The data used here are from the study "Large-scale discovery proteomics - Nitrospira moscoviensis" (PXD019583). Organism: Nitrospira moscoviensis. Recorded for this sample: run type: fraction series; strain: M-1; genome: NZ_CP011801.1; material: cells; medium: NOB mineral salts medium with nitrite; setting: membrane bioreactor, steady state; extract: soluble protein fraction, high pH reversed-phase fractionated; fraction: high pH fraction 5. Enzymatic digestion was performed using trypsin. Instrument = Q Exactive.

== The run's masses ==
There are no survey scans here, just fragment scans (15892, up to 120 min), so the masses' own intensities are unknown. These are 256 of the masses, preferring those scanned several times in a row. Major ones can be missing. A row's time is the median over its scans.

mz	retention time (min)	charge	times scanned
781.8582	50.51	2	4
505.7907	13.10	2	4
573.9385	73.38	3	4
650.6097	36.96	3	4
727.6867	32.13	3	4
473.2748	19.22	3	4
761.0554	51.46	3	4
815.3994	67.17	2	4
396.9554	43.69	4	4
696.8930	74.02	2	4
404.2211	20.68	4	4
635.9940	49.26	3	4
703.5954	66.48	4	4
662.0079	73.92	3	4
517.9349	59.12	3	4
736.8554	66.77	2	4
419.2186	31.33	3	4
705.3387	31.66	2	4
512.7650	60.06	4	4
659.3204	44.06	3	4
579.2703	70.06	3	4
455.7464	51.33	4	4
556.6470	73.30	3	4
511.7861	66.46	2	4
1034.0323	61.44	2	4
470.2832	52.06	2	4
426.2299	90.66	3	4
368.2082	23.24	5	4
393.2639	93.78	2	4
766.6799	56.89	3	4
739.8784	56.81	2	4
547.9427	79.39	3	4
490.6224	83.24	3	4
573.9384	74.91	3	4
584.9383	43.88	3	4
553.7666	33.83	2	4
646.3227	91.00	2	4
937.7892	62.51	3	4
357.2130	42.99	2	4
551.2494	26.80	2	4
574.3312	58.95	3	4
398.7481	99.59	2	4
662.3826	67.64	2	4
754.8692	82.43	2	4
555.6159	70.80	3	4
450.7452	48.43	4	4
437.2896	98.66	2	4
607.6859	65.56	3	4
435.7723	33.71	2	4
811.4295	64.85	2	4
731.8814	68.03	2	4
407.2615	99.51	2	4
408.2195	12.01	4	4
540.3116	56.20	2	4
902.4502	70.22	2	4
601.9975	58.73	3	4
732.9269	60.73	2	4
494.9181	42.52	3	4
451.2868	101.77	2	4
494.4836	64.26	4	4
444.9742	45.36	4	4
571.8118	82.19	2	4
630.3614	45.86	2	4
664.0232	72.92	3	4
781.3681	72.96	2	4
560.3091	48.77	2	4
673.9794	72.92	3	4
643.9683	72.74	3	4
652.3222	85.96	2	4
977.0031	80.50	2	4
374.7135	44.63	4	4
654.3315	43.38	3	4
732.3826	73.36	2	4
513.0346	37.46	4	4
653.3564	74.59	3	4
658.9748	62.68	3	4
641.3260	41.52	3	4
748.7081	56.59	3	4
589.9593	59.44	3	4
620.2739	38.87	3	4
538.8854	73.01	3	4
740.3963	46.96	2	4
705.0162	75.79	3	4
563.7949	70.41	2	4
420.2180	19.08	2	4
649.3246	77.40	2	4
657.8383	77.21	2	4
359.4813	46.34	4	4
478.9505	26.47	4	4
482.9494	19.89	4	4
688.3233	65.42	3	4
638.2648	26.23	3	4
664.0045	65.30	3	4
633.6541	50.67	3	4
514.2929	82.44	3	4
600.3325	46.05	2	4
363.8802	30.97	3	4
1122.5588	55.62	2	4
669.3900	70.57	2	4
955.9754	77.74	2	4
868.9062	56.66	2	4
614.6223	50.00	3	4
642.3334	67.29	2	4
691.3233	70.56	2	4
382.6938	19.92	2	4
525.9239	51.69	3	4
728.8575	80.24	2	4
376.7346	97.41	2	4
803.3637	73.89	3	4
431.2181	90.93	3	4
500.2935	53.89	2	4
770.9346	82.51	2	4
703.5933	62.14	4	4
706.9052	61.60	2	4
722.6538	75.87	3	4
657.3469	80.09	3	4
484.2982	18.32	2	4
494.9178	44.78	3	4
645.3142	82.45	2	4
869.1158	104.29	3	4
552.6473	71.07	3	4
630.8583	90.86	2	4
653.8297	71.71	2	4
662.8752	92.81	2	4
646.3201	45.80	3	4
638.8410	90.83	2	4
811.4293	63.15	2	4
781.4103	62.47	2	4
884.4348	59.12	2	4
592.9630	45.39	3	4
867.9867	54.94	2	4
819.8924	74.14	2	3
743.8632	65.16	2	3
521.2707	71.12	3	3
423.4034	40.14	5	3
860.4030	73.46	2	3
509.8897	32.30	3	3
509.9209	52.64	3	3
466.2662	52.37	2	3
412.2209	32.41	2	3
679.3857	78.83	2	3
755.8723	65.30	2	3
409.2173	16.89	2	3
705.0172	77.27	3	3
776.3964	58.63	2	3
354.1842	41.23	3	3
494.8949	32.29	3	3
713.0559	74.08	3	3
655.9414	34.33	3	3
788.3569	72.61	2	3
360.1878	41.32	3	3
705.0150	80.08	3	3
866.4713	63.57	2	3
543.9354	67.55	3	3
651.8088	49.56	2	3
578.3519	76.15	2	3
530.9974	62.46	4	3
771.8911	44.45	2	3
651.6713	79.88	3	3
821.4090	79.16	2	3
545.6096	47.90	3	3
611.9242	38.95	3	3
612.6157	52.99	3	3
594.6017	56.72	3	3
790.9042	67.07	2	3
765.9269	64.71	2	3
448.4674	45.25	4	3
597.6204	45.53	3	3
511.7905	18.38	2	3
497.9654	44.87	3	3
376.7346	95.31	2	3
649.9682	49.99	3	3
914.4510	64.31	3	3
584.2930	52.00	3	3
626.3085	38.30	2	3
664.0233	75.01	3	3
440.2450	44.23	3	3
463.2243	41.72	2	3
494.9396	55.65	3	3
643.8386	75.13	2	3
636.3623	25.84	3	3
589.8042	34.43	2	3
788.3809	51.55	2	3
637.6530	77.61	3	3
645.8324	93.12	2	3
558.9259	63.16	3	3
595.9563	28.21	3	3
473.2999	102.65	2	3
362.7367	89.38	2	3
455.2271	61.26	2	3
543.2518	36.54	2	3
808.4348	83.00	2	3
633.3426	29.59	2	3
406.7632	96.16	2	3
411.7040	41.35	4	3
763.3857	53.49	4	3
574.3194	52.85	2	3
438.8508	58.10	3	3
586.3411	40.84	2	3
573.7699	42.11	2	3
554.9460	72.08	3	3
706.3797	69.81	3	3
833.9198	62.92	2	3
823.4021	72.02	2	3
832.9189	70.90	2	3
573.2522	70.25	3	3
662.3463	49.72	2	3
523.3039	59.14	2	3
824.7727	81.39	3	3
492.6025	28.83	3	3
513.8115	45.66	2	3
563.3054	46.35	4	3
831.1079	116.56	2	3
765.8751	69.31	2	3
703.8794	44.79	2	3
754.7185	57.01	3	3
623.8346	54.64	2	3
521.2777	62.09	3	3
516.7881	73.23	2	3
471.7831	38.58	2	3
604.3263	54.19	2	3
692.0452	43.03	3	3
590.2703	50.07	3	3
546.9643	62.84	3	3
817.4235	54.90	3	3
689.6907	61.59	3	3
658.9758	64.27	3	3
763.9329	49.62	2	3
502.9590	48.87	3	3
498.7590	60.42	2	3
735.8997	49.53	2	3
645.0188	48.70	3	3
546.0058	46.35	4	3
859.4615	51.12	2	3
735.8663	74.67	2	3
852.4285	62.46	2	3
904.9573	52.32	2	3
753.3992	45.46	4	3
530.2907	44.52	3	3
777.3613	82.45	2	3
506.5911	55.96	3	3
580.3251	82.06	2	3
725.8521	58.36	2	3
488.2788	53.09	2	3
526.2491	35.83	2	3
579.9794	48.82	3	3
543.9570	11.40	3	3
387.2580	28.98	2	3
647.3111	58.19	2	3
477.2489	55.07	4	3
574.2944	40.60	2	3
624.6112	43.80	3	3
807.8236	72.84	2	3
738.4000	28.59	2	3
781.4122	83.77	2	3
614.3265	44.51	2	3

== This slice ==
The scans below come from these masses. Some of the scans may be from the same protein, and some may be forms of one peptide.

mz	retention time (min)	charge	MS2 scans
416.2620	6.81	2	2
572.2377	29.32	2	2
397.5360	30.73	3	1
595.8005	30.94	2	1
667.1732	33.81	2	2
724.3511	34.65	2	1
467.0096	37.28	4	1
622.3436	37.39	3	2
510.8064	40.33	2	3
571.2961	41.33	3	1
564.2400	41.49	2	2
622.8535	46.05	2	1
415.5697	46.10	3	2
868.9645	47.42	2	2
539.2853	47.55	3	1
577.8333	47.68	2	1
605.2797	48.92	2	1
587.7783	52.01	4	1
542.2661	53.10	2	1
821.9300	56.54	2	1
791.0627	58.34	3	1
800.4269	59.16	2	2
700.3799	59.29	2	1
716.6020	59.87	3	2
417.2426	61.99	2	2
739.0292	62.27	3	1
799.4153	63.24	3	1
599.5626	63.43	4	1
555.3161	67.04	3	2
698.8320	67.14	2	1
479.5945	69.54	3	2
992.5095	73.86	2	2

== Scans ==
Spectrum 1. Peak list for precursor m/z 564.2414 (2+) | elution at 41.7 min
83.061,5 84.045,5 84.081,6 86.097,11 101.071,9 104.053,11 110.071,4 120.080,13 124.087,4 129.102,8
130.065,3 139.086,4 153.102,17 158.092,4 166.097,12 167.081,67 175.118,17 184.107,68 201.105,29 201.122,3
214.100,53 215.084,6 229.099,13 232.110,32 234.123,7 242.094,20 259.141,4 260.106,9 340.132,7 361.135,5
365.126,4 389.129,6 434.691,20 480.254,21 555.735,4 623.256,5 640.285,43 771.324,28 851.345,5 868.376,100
Top hit: QMPMC[Carbamidomethyl]GFTR (almost certain, 99%)
Protein: Glutaredoxin (grxD, A0A0K2GHQ0)
Annotation: y7+ = 868.376, y5+ = 640.285, a2+ = 232.110, internal MP-CO = 201.105, y6+ = 771.324, y4+ = 480.254, y7++ = 434.691, b2-H2O+ = 242.094, y1+ = 175.118, imm F = 120.080, internal MP = 229.099, imm M = 104.053, b2+ = 260.106, a1+ = 101.071, b3-NH3+ = 340.132, internal PMC[Carbamidomethyl] = 389.129, y5-NH3+ = 623.256, imm Q-NH3 = 84.045, y7-NH3+ = 851.345, y2-NH3+ = 259.141, y1-NH3+ = 158.092, internal C[Carbamidomethyl]GF = 365.126

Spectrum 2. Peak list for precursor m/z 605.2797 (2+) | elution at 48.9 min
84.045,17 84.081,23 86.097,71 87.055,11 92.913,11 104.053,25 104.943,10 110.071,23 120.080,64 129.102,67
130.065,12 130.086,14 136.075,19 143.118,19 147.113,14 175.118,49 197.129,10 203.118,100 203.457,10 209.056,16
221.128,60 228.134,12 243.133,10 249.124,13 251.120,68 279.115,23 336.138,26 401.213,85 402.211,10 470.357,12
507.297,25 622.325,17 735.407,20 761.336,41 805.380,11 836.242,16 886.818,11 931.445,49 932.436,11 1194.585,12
Top hit: FMGLSSADPER (almost certain, 99%)
Protein: Type 2 DNA topoisomerase 6 subunit A (top6A, A0A0K2GCU4)
Annotation: y3+ = 401.213, imm L/I = 86.097, a2+ = 251.120, imm F = 120.080, y1+ = 175.118, y9+ = 931.445, y7+ = 761.336, b3+ = 336.138, imm M = 104.053, b2+ = 279.115, imm E-H2O = 84.045

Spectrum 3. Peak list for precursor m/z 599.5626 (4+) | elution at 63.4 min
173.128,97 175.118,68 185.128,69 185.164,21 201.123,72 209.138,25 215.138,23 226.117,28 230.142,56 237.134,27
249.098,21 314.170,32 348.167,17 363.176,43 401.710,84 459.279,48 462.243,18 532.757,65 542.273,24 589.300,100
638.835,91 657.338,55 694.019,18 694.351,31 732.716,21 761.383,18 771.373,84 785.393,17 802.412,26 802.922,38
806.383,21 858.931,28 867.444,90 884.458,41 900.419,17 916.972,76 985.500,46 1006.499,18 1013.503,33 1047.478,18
Top hit: ISPQHVETNIVIFDVEDQRR (almost certain, 99%)
Protein: L-allo-threonine aldolase (ltaA, A0A0K2GAZ3)
Annotation: y9++ = 589.300, a2+ = 173.128, y10++ = 638.835, y14++ = 867.444, y6++ = 401.710, y15++ = 916.972, b2+ = 201.123, y1+ = 175.118, y8++ = 532.757, y3++ = 230.142, y16+++ = 657.338, y3+ = 459.279, y16++ = 985.500, internal PQH = 363.176, y13++ = 802.922, internal PQ = 226.117, y14-NH3++ = 858.931, internal HV = 237.134, y6+ = 802.412, internal HV-CO = 209.138, y8-NH3+ = 1047.478, internal PQHV = 462.243, y19+++ = 761.383, b9+ = 1006.499, y7-NH3+ = 900.419, y6-NH3+ = 785.393
Another precursor seems to contribute: ALELGTAYGFR (2+, m/z 599.31): b2+ = 185.128, b3+ = 314.170, y4+ = 542.273, y7+ = 771.373, y8+ = 884.458, y9+ = 1013.503

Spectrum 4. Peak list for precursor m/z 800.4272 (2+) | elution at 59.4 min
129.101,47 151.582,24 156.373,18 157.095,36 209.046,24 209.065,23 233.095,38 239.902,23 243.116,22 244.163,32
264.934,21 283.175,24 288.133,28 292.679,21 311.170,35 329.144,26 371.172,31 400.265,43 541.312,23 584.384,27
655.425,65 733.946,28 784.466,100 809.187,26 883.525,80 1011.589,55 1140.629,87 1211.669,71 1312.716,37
Top hit: GVMTAEQVEAAIRPK (almost certain, 99%)
Protein: L-allo-threonine aldolase (ltaA, A0A0K2GAZ3)
Annotation: y7+ = 784.466, y10+ = 1140.629, y8+ = 883.525, y11+ = 1211.669, y6+ = 655.425, y9+ = 1011.589, a2+ = 129.101, y3+ = 400.265, internal MT = 233.095, y12+ = 1312.716, b2+ = 157.095, y2+ = 244.163, b4-H2O+ = 371.172, b3+ = 288.133, y5+ = 584.384, internal AEQ = 329.144

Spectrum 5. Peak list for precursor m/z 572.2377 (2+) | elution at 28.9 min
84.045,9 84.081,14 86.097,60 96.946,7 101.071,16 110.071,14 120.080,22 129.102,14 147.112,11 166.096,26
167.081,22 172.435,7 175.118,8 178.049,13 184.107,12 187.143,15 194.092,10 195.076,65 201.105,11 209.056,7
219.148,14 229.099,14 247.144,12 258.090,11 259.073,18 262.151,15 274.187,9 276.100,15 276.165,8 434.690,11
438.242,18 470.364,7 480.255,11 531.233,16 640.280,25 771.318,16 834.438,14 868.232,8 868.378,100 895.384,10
Against scan 1, the neutral mass is about 15.99 Da heavier. Shared peaks include that scan's y1+, y4+, y5+, y6+, y7+ and y7++. Moved by the same mass: that scan's b2+ to 276.100.
Top hit: QM[Oxidation]PMC[Carbamidomethyl]GFTR (almost certain, 99%)
Protein: Glutaredoxin (grxD, A0A0K2GHQ0)
Annotation: y7+ = 868.378, y5+ = 640.280, imm F = 120.080, b2-NH3+ = 259.073, a1+ = 101.071, y6+ = 771.318, b2+ = 276.100, y4+ = 480.255, y7++ = 434.690, b2-H2O+ = 258.090, imm Q-NH3 = 84.045, y2+ = 276.165, y1+ = 175.118

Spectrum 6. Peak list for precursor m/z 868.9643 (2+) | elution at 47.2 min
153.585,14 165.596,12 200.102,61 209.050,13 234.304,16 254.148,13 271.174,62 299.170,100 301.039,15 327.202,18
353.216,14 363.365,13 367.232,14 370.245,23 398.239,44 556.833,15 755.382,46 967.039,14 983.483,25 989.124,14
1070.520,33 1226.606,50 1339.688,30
Top hit: AGAVVLGVSLDGQASHQK (highly likely, 90%)
Protein: thioredoxin-dependent peroxiredoxin (bcp, A0A0K2GAH9)
Annotation: b4+ = 299.170, a4+ = 271.174, b3+ = 200.102, y12+ = 1226.606, y7+ = 755.382, b5+ = 398.239, y10+ = 1070.520, y13+ = 1339.688, y9+ = 983.483, a5+ = 370.245, internal GAVV = 327.202

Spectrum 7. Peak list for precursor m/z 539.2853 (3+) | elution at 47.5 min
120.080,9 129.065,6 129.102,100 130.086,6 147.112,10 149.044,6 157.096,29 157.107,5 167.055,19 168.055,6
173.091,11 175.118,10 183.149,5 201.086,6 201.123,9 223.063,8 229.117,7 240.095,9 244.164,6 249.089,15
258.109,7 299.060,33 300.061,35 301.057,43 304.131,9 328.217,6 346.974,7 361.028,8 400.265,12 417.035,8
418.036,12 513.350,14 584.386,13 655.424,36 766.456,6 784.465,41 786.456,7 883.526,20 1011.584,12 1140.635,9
Against scan 4, the neutral mass is about 15.99 Da heavier. The peaks in common include that scan's y2+, y3+, y5+, y6+, y7+, y8+, y9+ and y10+. Shifted by that mass: that scan's b3+ to 304.131.
Top hit: GVM[Oxidation]TAEQVEAAIRPK (almost certain, 99%)
Protein: L-allo-threonine aldolase (ltaA, A0A0K2GAZ3)
Annotation: a2+ = 129.102, y7+ = 784.465, y6+ = 655.424, b2+ = 157.096, y8+ = 883.526, internal M[Oxidation]T = 249.089, y4+ = 513.350, y5+ = 584.386, y9+ = 1011.584, y3+ = 400.265, internal TA = 173.091, y1+ = 147.112, internal EQ-H2O = 240.095, y10+ = 1140.635, internal VE-CO = 201.123, b3+ = 304.131, internal VE = 229.117, internal EQ = 258.109, y1-NH3+ = 130.086, y7-H2O+ = 766.456, y2+ = 244.164, internal AE = 201.086, y6++ = 328.217

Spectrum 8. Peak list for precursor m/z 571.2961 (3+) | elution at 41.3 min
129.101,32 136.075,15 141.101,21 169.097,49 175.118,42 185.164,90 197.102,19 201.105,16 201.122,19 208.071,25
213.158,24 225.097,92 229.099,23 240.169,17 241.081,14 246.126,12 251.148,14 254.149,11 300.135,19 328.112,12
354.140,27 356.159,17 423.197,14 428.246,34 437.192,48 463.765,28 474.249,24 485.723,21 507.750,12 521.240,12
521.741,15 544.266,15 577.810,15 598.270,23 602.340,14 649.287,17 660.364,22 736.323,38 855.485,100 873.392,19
Top hit: LVEESPMAPGVKPMAR (highly likely, 90%)
Protein: Uncharacterized protein (NITMOv2_1004, A0A0K2G8Z6)
Annotation: y8+ = 855.485, a2+ = 185.164, y1+ = 175.118, y8++ = 428.246, y9++ = 463.765, b2+ = 213.158, y4+ = 474.249, internal PMA = 300.135, y11++ = 577.810, y5+ = 602.340, internal PGV = 254.149

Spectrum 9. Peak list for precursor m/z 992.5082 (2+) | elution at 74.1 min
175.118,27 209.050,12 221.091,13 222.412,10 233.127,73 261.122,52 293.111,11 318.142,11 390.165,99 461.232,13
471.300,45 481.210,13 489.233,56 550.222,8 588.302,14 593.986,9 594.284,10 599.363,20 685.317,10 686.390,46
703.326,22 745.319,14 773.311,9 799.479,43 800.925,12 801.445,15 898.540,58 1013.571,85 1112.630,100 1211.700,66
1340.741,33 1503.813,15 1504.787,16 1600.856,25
Top hit: YGYPYEVVDVLSQPAKR (almost certain, 99%)
Protein: Glutaredoxin (grxD, A0A0K2GHQ0)
Annotation: y10+ = 1112.630, internal PYE = 390.165, y9+ = 1013.571, internal YP-CO = 233.127, y11+ = 1211.700, y8+ = 898.540, internal PYEV = 489.233, internal YP = 261.122, y6+ = 686.390, y4+ = 471.300, y7+ = 799.479, y12+ = 1340.741, y1+ = 175.118, y14+ = 1600.856, internal PYEVVD = 703.326, y5+ = 599.363, y13+ = 1503.813, a6+ = 745.319, internal PYEVV = 588.302, b2+ = 221.091, b4+ = 481.210, y14++ = 800.925, internal YE = 293.111, internal GYP = 318.142, b6+ = 773.311

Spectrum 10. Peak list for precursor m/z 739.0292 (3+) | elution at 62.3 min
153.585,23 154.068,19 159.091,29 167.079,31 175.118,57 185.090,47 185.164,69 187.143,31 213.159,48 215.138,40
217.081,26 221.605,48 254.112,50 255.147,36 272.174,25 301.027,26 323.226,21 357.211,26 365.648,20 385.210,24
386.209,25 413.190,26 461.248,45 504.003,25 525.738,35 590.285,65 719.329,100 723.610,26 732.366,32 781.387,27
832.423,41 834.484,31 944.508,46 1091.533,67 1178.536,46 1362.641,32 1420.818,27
Top hit: LTTSLQHAWTDQLEEGSAAR as its M+1 isotope (highly likely, 90%)
Protein: TPM domain-containing protein (NITMOv2_3680, A0A0K2GHH3)
Annotation: y7+ = 719.329, y6+ = 590.285, y1+ = 175.118, y5+ = 461.248, y8+ = 832.423, b2+ = 215.138, y12+ = 1362.641, a2+ = 187.143, imm W = 159.091, y4-H2O+ = 386.209, b4-H2O+ = 385.210

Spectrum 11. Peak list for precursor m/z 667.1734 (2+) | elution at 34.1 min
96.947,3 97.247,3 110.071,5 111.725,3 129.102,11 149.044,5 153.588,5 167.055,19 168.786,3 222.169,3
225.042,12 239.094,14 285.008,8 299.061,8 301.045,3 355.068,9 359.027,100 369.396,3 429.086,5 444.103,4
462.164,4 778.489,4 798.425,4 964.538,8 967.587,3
Top hit: none found

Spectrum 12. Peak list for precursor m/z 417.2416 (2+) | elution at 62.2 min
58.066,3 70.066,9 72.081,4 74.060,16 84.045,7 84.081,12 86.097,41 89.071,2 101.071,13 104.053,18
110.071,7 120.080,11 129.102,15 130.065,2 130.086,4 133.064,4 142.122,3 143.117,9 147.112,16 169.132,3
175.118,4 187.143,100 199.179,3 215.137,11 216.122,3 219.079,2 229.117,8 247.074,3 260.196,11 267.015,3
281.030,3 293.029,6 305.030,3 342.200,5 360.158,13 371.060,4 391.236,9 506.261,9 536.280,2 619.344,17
Top hit: TLIDMLK (almost certain, 99%)
Protein: Methylaspartate mutase (NITMOv2_3302, A0A0K2GFF6)
Annotation: a2+ = 187.143, imm L/I = 86.097, imm M = 104.053, y5+ = 619.344, a1+ = 74.060, y1+ = 147.112, y1-H2O+ = 129.102, internal IDM = 360.158, imm K-NH3 = 84.081, y2+ = 260.196, b2+ = 215.137, y4+ = 506.261, y3+ = 391.236, internal ID = 229.117, internal LID = 342.200, y1-NH3+ = 130.086, internal DM = 247.074, internal DM-CO = 219.079

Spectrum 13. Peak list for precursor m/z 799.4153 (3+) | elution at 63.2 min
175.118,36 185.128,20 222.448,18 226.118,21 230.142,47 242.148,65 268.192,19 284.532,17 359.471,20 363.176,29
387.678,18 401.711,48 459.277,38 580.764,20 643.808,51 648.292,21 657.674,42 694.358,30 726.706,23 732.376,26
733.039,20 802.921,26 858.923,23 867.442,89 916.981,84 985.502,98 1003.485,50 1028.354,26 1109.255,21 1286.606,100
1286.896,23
Top hit: ISPQHVETNIVIFDVEDQRR as its M+1 isotope (highly likely, 90%)
Protein: L-allo-threonine aldolase (ltaA, A0A0K2GAZ3)
Annotation: y16++ = 985.502, y14++ = 867.442, y15++ = 916.981, y6++ = 401.711, y3++ = 230.142, y3+ = 459.277, y1+ = 175.118, internal PQH = 363.176, y18+++ = 732.376, y13++ = 802.921, y14-NH3++ = 858.923, internal PQ = 226.118

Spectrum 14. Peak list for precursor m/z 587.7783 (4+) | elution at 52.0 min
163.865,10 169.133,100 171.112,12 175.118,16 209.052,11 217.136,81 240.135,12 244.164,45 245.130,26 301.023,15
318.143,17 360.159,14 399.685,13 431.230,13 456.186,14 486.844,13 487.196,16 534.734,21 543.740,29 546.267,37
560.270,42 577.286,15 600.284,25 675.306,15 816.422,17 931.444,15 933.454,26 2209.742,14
Top hit: EC[Carbamidomethyl]NHRFELLVQGSTEAAC[Carbamidomethyl]PK as its M+2 isotope (highly likely, 90%)
Protein: Putative regulatory protein FmdB zinc ribbon domain-containing protein (NITMOv2_2379, A0A0K2GD51)
Annotation: y2+ = 244.164, y5+ = 546.267, b8++ = 543.740, b9++ = 600.284, b8-H2O++ = 534.734, b7++ = 487.196, y6+ = 675.306

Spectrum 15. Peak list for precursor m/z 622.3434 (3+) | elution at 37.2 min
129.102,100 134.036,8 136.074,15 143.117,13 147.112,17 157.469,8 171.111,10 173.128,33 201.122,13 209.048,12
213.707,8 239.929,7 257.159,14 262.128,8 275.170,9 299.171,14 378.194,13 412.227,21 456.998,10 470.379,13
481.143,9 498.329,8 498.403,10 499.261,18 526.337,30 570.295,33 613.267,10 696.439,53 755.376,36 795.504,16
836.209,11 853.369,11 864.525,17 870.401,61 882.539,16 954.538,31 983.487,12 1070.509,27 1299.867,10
Relative to scan 6, the neutral mass is about 128.09 Da heavier. Recurring here: scan 6's y7+, y9+ and y10+. Shifted by that mass: scan 6's b5+ to 526.337 (b6+ here).
Top hit: KAGAVVLGVSLDGQASHQK (almost certain, 99%)
Protein: thioredoxin-dependent peroxiredoxin (bcp, A0A0K2GAH9)
Annotation: y1-H2O+ = 129.102, y8+ = 870.401, b8+ = 696.439, y7+ = 755.376, internal SL-CO = 173.128, y5+ = 570.295, b6+ = 526.337, y10+ = 1070.509, y3+ = 412.227, y4+ = 499.261, b10-H2O+ = 864.525, y1+ = 147.112, b10+ = 882.539, b9+ = 795.504, b3+ = 257.159, internal AGAV = 299.171, internal SL = 201.122, internal AV-CO = 143.117, y7++ = 378.194, y9+ = 983.487, y8-NH3+ = 853.369, internal AV = 171.111, y2+ = 275.170

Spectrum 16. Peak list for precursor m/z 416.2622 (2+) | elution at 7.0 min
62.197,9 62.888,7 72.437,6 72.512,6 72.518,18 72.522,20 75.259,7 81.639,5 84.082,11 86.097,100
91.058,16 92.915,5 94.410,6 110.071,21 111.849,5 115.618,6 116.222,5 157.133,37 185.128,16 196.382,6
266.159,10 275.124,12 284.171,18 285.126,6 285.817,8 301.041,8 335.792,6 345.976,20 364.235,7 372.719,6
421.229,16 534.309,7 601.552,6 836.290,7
Top hit: LALIHHK (almost certain, 98%)
Protein: Methylaspartate mutase (NITMOv2_3302, A0A0K2GFF6)
Annotation: imm L/I = 86.097, a2+ = 157.133, imm H = 110.071, y2+ = 284.171, y3+ = 421.229, b2+ = 185.128, internal HH = 275.124, imm K-NH3 = 84.082, y2-H2O+ = 266.159, internal LIH = 364.235, y4+ = 534.309

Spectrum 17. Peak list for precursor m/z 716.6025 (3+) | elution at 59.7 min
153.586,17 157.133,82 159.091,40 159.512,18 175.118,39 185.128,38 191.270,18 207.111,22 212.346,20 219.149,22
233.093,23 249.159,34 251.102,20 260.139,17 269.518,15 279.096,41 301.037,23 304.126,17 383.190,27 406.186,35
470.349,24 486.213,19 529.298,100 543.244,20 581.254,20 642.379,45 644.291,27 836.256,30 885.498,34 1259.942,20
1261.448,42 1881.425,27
Top hit: no peptide assigned

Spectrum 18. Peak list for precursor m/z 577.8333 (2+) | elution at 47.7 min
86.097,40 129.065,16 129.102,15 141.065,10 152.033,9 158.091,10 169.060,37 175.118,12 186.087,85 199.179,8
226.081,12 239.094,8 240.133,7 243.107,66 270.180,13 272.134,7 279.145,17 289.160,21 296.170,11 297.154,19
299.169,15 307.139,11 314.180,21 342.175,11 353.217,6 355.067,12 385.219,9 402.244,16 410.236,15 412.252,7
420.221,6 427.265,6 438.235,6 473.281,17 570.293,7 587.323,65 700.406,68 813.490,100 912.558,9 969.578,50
Top hit: GQGVLINAIGGR (almost certain, 99%)
Protein: L-allo-threonine aldolase (ltaA, A0A0K2GAZ3)
Annotation: y8+ = 813.490, b2+ = 186.087, y7+ = 700.406, b3+ = 243.107, y6+ = 587.323, y10+ = 969.578, imm L/I = 86.097, b2-NH3+ = 169.060, y3+ = 289.160, a4+ = 314.180, y5+ = 473.281, y4+ = 402.244, internal INA = 299.169, internal GVL = 270.180, b3-NH3+ = 226.081, y1+ = 175.118, b4+ = 342.175, a2+ = 158.091, y9+ = 912.558, y4-NH3+ = 385.219, internal LINA = 412.252, y6-NH3+ = 570.293, y3-NH3+ = 272.134, b5-NH3+ = 438.235

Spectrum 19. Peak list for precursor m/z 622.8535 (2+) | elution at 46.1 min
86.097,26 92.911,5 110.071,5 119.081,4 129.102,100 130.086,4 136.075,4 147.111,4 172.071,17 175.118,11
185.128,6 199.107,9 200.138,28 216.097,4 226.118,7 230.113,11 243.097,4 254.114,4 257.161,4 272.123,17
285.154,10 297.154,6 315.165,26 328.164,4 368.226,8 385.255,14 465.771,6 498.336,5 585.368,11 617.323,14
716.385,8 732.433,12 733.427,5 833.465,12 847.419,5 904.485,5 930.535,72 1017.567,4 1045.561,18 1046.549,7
Top hit: AKDPTFSIPIR (almost certain, 99%)
Protein: Type 2 DNA topoisomerase 6 subunit A (top6A, A0A0K2GCU4)
Annotation: y8+ = 930.535, b2+ = 200.138, imm L/I = 86.097, b3+ = 315.165, y9+ = 1045.561, y3+ = 385.255, y6+ = 732.433, y5+ = 585.368, y1+ = 175.118, internal PT = 199.107, y3-NH3+ = 368.226, b3-H2O+ = 297.154, y8++ = 465.771, y4+ = 498.336

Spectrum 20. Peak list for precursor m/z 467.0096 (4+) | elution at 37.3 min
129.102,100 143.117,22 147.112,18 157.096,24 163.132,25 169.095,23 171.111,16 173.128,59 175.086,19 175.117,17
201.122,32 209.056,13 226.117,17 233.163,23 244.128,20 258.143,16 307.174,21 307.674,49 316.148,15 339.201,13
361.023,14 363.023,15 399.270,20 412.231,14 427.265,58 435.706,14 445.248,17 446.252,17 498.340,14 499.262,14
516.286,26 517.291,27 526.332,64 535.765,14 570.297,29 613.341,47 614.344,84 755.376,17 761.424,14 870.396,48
Same neutral mass as scan 15, in a different charge state and at about the same time. Recurring here: that scan's b6+, y1+, y3+, y4+, y5+, y7+ and y8+.
Top hit: KAGAVVLGVSLDGQASHQK (almost certain, 99%)
Protein: thioredoxin-dependent peroxiredoxin (bcp, A0A0K2GAH9)
Annotation: y1-H2O+ = 129.102, b6+ = 526.332, b5+ = 427.265, y8+ = 870.396, y5+ = 570.297, a5+ = 399.270, internal GVS = 244.128, y1+ = 147.112, y7+ = 755.376, internal GVS-H2O = 226.117, y2-NH3+ = 258.143, internal SLD = 316.148, y10++ = 535.765, a6+ = 498.340, y3+ = 412.231, y8++ = 435.706, y4+ = 499.262

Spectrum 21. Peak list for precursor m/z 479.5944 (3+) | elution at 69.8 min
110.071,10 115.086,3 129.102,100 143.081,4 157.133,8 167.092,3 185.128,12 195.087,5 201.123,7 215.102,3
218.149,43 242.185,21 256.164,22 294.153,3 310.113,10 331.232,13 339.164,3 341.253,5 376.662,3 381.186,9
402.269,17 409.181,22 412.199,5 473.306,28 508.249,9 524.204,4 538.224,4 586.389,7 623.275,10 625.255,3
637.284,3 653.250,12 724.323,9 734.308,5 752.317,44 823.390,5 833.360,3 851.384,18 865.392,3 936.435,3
Top hit: VDGHVDEVLAALKA (almost certain, 99%)
Protein: thioredoxin-dependent peroxiredoxin (bcp, A0A0K2GAH9)
Annotation: b7+ = 752.317, y2+ = 218.149, y5+ = 473.306, b4+ = 409.181, internal LAA = 256.164, internal LK = 242.185, b8+ = 851.384, y4+ = 402.269, y3+ = 331.232, internal LA = 185.128, b6+ = 623.275, internal DGH = 310.113, imm H = 110.071, a7+ = 724.323, b5+ = 508.249, a4+ = 381.186, internal LA-CO = 157.133, y2-NH3+ = 201.123, y6+ = 586.389, a8+ = 823.390, internal GH = 195.087, b7-H2O+ = 734.308, internal AA = 143.081, internal GH-CO = 167.092, internal AA-CO = 115.086, internal GHV = 294.153, b2+ = 215.102, b7++ = 376.662

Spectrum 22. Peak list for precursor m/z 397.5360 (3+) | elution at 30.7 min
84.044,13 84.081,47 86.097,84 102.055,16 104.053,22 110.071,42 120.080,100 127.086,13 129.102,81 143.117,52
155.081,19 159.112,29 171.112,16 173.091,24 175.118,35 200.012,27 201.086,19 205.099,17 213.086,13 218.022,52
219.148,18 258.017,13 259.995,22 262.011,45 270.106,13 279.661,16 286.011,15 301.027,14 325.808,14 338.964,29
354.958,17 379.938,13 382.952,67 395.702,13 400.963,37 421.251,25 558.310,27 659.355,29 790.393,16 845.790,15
Top hit: VAETMTHFVR (almost certain, 99%)
Protein: Putative dioxygenase (NITMOv2_0063, A0A0K2G6F0)
Annotation: imm F = 120.080, a2+ = 143.117, imm H = 110.071, y1+ = 175.118, y5+ = 659.355, y4+ = 558.310, y3+ = 421.251, imm M = 104.053, y6+ = 790.393, imm E = 102.055, y4++ = 279.661, b2+ = 171.112, imm E-H2O = 84.044, y6++ = 395.702

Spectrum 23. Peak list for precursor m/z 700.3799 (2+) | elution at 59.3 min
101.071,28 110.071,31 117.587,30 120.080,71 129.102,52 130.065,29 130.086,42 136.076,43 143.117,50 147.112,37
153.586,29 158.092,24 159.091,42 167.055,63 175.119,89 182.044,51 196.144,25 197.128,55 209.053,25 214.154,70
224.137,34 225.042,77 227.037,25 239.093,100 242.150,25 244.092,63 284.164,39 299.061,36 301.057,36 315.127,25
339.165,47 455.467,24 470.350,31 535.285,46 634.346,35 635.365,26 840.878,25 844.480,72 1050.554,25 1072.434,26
Top hit: QLNEAPLVTTWK (highly likely, 90%)
Protein: DUF420 domain-containing protein (NITMOv2_3653, A0A0K2GGG1)
Annotation: y7+ = 844.480, a2+ = 214.154, y1-H2O+ = 129.102, b3-NH3+ = 339.165, y4+ = 535.285, imm W = 159.091, y1-NH3+ = 130.086, y1+ = 147.112, y5+ = 634.346, b2-H2O+ = 224.137, a1+ = 101.071, internal NEA = 315.127, b2+ = 242.150, b10-NH3+ = 1050.554

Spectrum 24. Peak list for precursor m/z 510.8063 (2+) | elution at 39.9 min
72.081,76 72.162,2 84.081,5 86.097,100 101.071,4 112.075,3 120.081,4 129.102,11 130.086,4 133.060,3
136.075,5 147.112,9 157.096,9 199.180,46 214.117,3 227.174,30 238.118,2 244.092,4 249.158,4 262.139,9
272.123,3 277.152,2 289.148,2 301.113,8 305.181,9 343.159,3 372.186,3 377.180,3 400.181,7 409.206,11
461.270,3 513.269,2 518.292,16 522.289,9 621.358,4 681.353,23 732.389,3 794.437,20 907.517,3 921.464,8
Top hit: ILIYGK[Formyl]GTK (highly likely, 90%)
Protein: Glutaredoxin (grxD, A0A0K2GHQ0)
Annotation: imm L/I = 86.097, a2+ = 199.180, b2+ = 227.174, y6+ = 681.353, y7+ = 794.437, y5+ = 518.292, y1-H2O+ = 129.102, y1+ = 147.112, y3+ = 305.181, imm Y = 136.075, imm K-NH3 = 84.081, internal IY-CO = 249.158, y1-NH3+ = 130.086, y4+ = 461.270, y8+ = 907.517, internal YGK[Formyl] = 377.180, internal GK[Formyl]GT = 372.186, internal GK[Formyl] = 214.117, internal IY = 277.152

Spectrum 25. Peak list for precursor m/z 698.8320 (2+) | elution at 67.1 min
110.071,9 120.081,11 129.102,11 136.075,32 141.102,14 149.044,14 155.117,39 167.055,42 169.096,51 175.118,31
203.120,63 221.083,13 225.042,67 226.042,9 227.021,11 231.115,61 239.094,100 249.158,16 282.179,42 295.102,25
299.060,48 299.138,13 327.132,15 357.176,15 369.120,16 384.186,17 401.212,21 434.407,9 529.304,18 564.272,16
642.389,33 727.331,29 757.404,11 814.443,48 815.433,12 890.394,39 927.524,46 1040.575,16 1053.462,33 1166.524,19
Top hit: VMLYYYYPER (almost certain, 99%)
Protein: HD domain-containing protein (NITMOv2_0797, A0A0K2G9F1)
Annotation: a2+ = 203.120, b2+ = 231.115, y6+ = 890.394, y7+ = 1053.462, imm Y = 136.075, y1+ = 175.118, y5+ = 727.331, y3+ = 401.212, y8+ = 1166.524, y3-NH3+ = 384.186, y4+ = 564.272
Another precursor seems to contribute: TSPAILGDLPASVR (2+, m/z 698.89): b4+ = 357.176, y5+ = 529.304, y6+ = 642.389, y9+ = 927.524

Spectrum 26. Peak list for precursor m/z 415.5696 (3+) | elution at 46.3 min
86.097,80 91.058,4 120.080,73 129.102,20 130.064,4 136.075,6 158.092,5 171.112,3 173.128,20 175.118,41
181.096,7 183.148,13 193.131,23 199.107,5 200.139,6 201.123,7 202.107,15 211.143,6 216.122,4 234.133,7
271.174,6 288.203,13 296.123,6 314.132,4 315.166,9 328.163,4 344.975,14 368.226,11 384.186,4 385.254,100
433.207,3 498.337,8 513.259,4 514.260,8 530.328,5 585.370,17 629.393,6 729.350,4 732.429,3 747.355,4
Same neutral mass as scan 19, in a different charge state and at about the same time. The peaks in common include scan 19's b2+, b3+, y1+, y3+, y4+, y5+ and y6+.
Top hit: AKDPTFSIPIR (almost certain, 99%)
Protein: Type 2 DNA topoisomerase 6 subunit A (top6A, A0A0K2GCU4)
Annotation: y3+ = 385.254, imm L/I = 86.097, imm F = 120.080, y1+ = 175.118, y3++ = 193.131, internal SI-CO = 173.128, y5+ = 585.370, y2+ = 288.203, internal IP-CO = 183.148, y3-NH3+ = 368.226, b3+ = 315.166, y4+ = 498.337, internal SI = 201.123, internal PT-H2O = 181.096, y2-NH3+ = 271.174, b2+ = 200.139, internal DPT-H2O = 296.123, internal IP = 211.143, internal PT = 199.107, y1-NH3+ = 158.092, internal DPT = 314.132, b7+ = 747.355, b7-H2O+ = 729.350, b5+ = 513.259, internal PT-CO = 171.112, y6+ = 732.429, internal PTFS = 433.207

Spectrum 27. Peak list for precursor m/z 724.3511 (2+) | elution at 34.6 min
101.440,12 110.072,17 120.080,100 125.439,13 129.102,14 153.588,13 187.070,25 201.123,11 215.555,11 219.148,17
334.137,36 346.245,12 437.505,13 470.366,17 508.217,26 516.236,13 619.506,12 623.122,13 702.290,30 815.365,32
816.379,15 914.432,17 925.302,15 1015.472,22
Top hit: GEFVTVIGHSGC[Carbamidomethyl]GK (highly likely, 90%)
Protein: ABC transporter, ATP-binding protein NrtD (NITMOv2_1273, A0A0K2G9Q5)
Annotation: imm F = 120.080, b3+ = 334.137, y7+ = 702.290, y5+ = 508.217, b2+ = 187.070, imm H = 110.072, y1-H2O+ = 129.102, b5-H2O+ = 516.236, internal VT = 201.123

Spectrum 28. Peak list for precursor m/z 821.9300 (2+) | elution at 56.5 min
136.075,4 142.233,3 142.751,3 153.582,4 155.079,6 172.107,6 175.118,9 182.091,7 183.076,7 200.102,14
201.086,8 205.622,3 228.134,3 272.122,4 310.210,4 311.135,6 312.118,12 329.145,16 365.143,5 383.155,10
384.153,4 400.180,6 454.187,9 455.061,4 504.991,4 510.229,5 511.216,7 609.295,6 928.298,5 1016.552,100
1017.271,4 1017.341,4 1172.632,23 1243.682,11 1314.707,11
Top hit: QAEAAGVPLMTGQTLR (highly likely, 90%)
Protein: Putative Oxidoreductase, GFO/IDH/MOCA family (NITMOv2_2240, A0A0K2GCG9)
Annotation: y9+ = 1016.552, y11+ = 1172.632, b3+ = 329.145, b2+ = 200.102, b3-NH3+ = 312.118, y12+ = 1243.682, y13+ = 1314.707, b4-NH3+ = 383.155, y1+ = 175.118, b5-NH3+ = 454.187, internal AE = 201.086, b2-NH3+ = 183.076, b6-NH3+ = 511.216, b2-H2O+ = 182.091, b7-H2O+ = 609.295, b3-H2O+ = 311.135, b4+ = 400.180, a2+ = 172.107, b6-H2O+ = 510.229, internal VPL = 310.210, internal AEA = 272.122, internal AGV = 228.134

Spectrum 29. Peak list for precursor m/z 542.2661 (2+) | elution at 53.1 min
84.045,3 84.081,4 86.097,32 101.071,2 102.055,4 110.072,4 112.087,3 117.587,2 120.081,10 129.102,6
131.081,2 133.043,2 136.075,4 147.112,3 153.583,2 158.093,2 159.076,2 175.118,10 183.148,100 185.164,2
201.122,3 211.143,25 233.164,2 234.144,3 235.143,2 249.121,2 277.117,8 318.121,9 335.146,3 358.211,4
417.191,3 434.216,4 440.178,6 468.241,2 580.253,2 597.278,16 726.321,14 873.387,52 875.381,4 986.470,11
Top hit: PIFEYVC[Carbamidomethyl]R (almost certain, 99%)
Protein: Putative regulatory protein FmdB zinc ribbon domain-containing protein (NITMOv2_2379, A0A0K2GD51)
Annotation: a2+ = 183.148, y6+ = 873.387, imm L/I = 86.097, b2+ = 211.143, y4+ = 597.278, y5+ = 726.321, y7+ = 986.470, y1+ = 175.118, imm F = 120.081, y2-NH3+ = 318.121, internal FE = 277.117, internal FEY = 440.178, b3+ = 358.211, imm E = 102.055, imm Y = 136.075, y3+ = 434.216, y2+ = 335.146, y3-NH3+ = 417.191, imm R-NH3 = 112.087, imm E-H2O = 84.045, internal FE-CO = 249.121, imm C(cam) = 133.043, y4-NH3+ = 580.253, y1-NH3+ = 158.093

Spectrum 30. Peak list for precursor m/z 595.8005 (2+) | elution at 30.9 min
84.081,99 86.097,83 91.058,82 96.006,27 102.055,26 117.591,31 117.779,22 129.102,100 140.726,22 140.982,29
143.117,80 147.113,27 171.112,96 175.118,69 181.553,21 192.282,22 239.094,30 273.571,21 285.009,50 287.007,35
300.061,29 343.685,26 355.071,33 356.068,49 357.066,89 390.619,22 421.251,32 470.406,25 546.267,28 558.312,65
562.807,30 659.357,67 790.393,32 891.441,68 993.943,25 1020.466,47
The same neutral mass as scan 22, at another charge and at about the same time. The peaks in common include scan 22's b2+, y1+, y3+, y4+, y5+ and y6+.
Top hit: VAETMTHFVR (almost certain, 99%)
Protein: Putative dioxygenase (NITMOv2_0063, A0A0K2G6F0)
Annotation: b2+ = 171.112, a2+ = 143.117, y1+ = 175.118, y7+ = 891.441, y5+ = 659.357, y4+ = 558.312, y8+ = 1020.466, y6+ = 790.393, y3+ = 421.251, y9++ = 546.267, imm E = 102.055

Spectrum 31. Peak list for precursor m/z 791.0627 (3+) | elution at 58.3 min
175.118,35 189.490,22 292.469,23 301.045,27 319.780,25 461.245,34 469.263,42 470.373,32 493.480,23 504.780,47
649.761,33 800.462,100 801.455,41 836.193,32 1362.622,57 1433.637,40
Top hit: RLTTSLQHAWTDQLEEGSAAR as its M+1 isotope (highly likely, 90%)
Protein: TPM domain-containing protein (NITMOv2_3680, A0A0K2GHH3)
Annotation: b7+ = 800.462, y12+ = 1362.622, b9++ = 504.780, b8++ = 469.263, y1+ = 175.118, y5+ = 461.245

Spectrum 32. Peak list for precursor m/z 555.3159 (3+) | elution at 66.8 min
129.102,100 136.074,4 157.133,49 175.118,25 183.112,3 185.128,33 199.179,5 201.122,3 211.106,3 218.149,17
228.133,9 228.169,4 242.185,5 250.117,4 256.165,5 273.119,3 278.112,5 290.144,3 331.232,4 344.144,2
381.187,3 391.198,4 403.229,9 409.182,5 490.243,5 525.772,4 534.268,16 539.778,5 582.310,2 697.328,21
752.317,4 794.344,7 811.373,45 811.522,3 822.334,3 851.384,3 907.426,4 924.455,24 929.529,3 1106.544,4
Compared with scan 21, this peptide measures about 227.16 Da heavier. The peaks in common include scan 21's y2+ and y3+. Shifted by that mass, divided by the ion's charge: that scan's b7++ to 490.243 (b9++ here).
Top hit: VKVDGHVDEVLAALKA (highly likely, 90%)
Protein: thioredoxin-dependent peroxiredoxin (bcp, A0A0K2GAH9)
Annotation: y2+ = 218.149, b9++ = 490.243, b10++ = 539.778, b2+ = 228.169, y3+ = 331.232, y2-NH3+ = 201.122, y9+ = 929.529
Another precursor seems to contribute: ALINYMLDR (2+, m/z 554.79): y1+ = 175.118, b2+ = 185.128, y2+ = 290.144, y3+ = 403.229, y4+ = 534.268, y5+ = 697.328, y6+ = 811.373, y7+ = 924.455

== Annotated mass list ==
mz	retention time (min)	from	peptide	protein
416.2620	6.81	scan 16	LALIHHK	Methylaspartate mutase (A0A0K2GFF6)
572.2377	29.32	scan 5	QM[Oxidation]PMC[Carbamidomethyl]GFTR	grxD
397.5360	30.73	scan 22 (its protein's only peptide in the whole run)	VAETMTHFVR	Putative dioxygenase (A0A0K2G6F0) (rests on one peptide)
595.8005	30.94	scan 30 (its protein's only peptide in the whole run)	VAETMTHFVR	Putative dioxygenase (A0A0K2G6F0) (rests on one peptide)
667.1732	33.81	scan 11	not assigned	-
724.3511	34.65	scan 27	GEFVTVIGHSGC[Carbamidomethyl]GK	ABC transporter, ATP-binding protein NrtD (A0A0K2G9Q5)
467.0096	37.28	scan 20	KAGAVVLGVSLDGQASHQK	bcp
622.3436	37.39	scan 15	KAGAVVLGVSLDGQASHQK	bcp
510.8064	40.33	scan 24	ILIYGK[Formyl]GTK	grxD
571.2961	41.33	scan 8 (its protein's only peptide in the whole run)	LVEESPMAPGVKPMAR	Uncharacterized protein (A0A0K2G8Z6) (rests on one peptide)
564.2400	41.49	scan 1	QMPMC[Carbamidomethyl]GFTR	grxD
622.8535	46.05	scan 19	AKDPTFSIPIR	top6A
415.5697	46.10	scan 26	AKDPTFSIPIR	top6A
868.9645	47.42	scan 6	AGAVVLGVSLDGQASHQK	bcp
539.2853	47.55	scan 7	GVM[Oxidation]TAEQVEAAIRPK	ltaA
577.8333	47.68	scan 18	GQGVLINAIGGR	ltaA
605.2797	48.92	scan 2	FMGLSSADPER	top6A
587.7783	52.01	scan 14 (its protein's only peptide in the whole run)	EC[Carbamidomethyl]NHRFELLVQGSTEAAC[Carbamidomethyl]PK as its M+2 isotope	Putative regulatory protein FmdB zinc ribbon domain-containing protein (A0A0K2GD51) (rests on one peptide)
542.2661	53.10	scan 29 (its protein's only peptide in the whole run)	PIFEYVC[Carbamidomethyl]R	Putative regulatory protein FmdB zinc ribbon domain-containing protein (A0A0K2GD51) (rests on one peptide)
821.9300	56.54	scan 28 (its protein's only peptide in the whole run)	QAEAAGVPLMTGQTLR	Putative Oxidoreductase, GFO/IDH/MOCA family (A0A0K2GCG9) (rests on one peptide)
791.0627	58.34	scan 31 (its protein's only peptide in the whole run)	RLTTSLQHAWTDQLEEGSAAR as its M+1 isotope	TPM domain-containing protein (A0A0K2GHH3) (rests on one peptide)
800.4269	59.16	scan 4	GVMTAEQVEAAIRPK	ltaA
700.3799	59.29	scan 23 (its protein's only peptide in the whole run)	QLNEAPLVTTWK	DUF420 domain-containing protein (A0A0K2GGG1) (rests on one peptide)
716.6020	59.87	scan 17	not assigned	-
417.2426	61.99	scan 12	TLIDMLK	Methylaspartate mutase (A0A0K2GFF6)
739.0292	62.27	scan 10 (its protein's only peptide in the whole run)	LTTSLQHAWTDQLEEGSAAR as its M+1 isotope	TPM domain-containing protein (A0A0K2GHH3) (rests on one peptide)
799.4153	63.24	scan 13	ISPQHVETNIVIFDVEDQRR as its M+1 isotope	ltaA
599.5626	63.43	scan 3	ISPQHVETNIVIFDVEDQRR	ltaA
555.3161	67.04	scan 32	VKVDGHVDEVLAALKA	bcp
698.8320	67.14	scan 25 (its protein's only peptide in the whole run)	VMLYYYYPER	HD domain-containing protein (A0A0K2G9F1) (rests on one peptide)
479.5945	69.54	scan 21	VDGHVDEVLAALKA	bcp
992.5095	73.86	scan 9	YGYPYEVVDVLSQPAKR	grxD

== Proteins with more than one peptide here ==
- Scans 1, 5, 9 and 24: 3 peptides of Glutaredoxin (grxD, A0A0K2GHQ0). These scans cover residues 18-35 and 44-60 of its 107 residues.
- Scans 2, 19 and 26: 2 peptides of Type 2 DNA topoisomerase 6 subunit A (top6A, A0A0K2GCU4). These scans cover residues 29-39 and 281-291 of its 367 residues.
- Scans 3, 4, 7, 13 and 18: 3 peptides of L-allo-threonine aldolase (ltaA, A0A0K2GAZ3). These scans cover residues 108-122, 274-293 and 304-315 of its 343 residues.
- Scans 6, 15, 20, 21 and 32: 4 peptides of thioredoxin-dependent peroxiredoxin (bcp, A0A0K2GAH9). These scans cover residues 63-81 and 140-155 of its 155 residues.
- Scans 10 and 31: 2 peptides of TPM domain-containing protein (NITMOv2_3680, A0A0K2GHH3). These scans cover residues 233-253 of its 256 residues.
- Scans 12 and 16: 2 peptides of Methylaspartate mutase (NITMOv2_3302, A0A0K2GFF6). These scans cover residues 389-395 and 422-428 of its 615 residues.
- Scans 14 and 29: 2 peptides of Putative regulatory protein FmdB zinc ribbon domain-containing protein (NITMOv2_2379, A0A0K2GD51). These scans cover residues 2-29 of its 73 residues.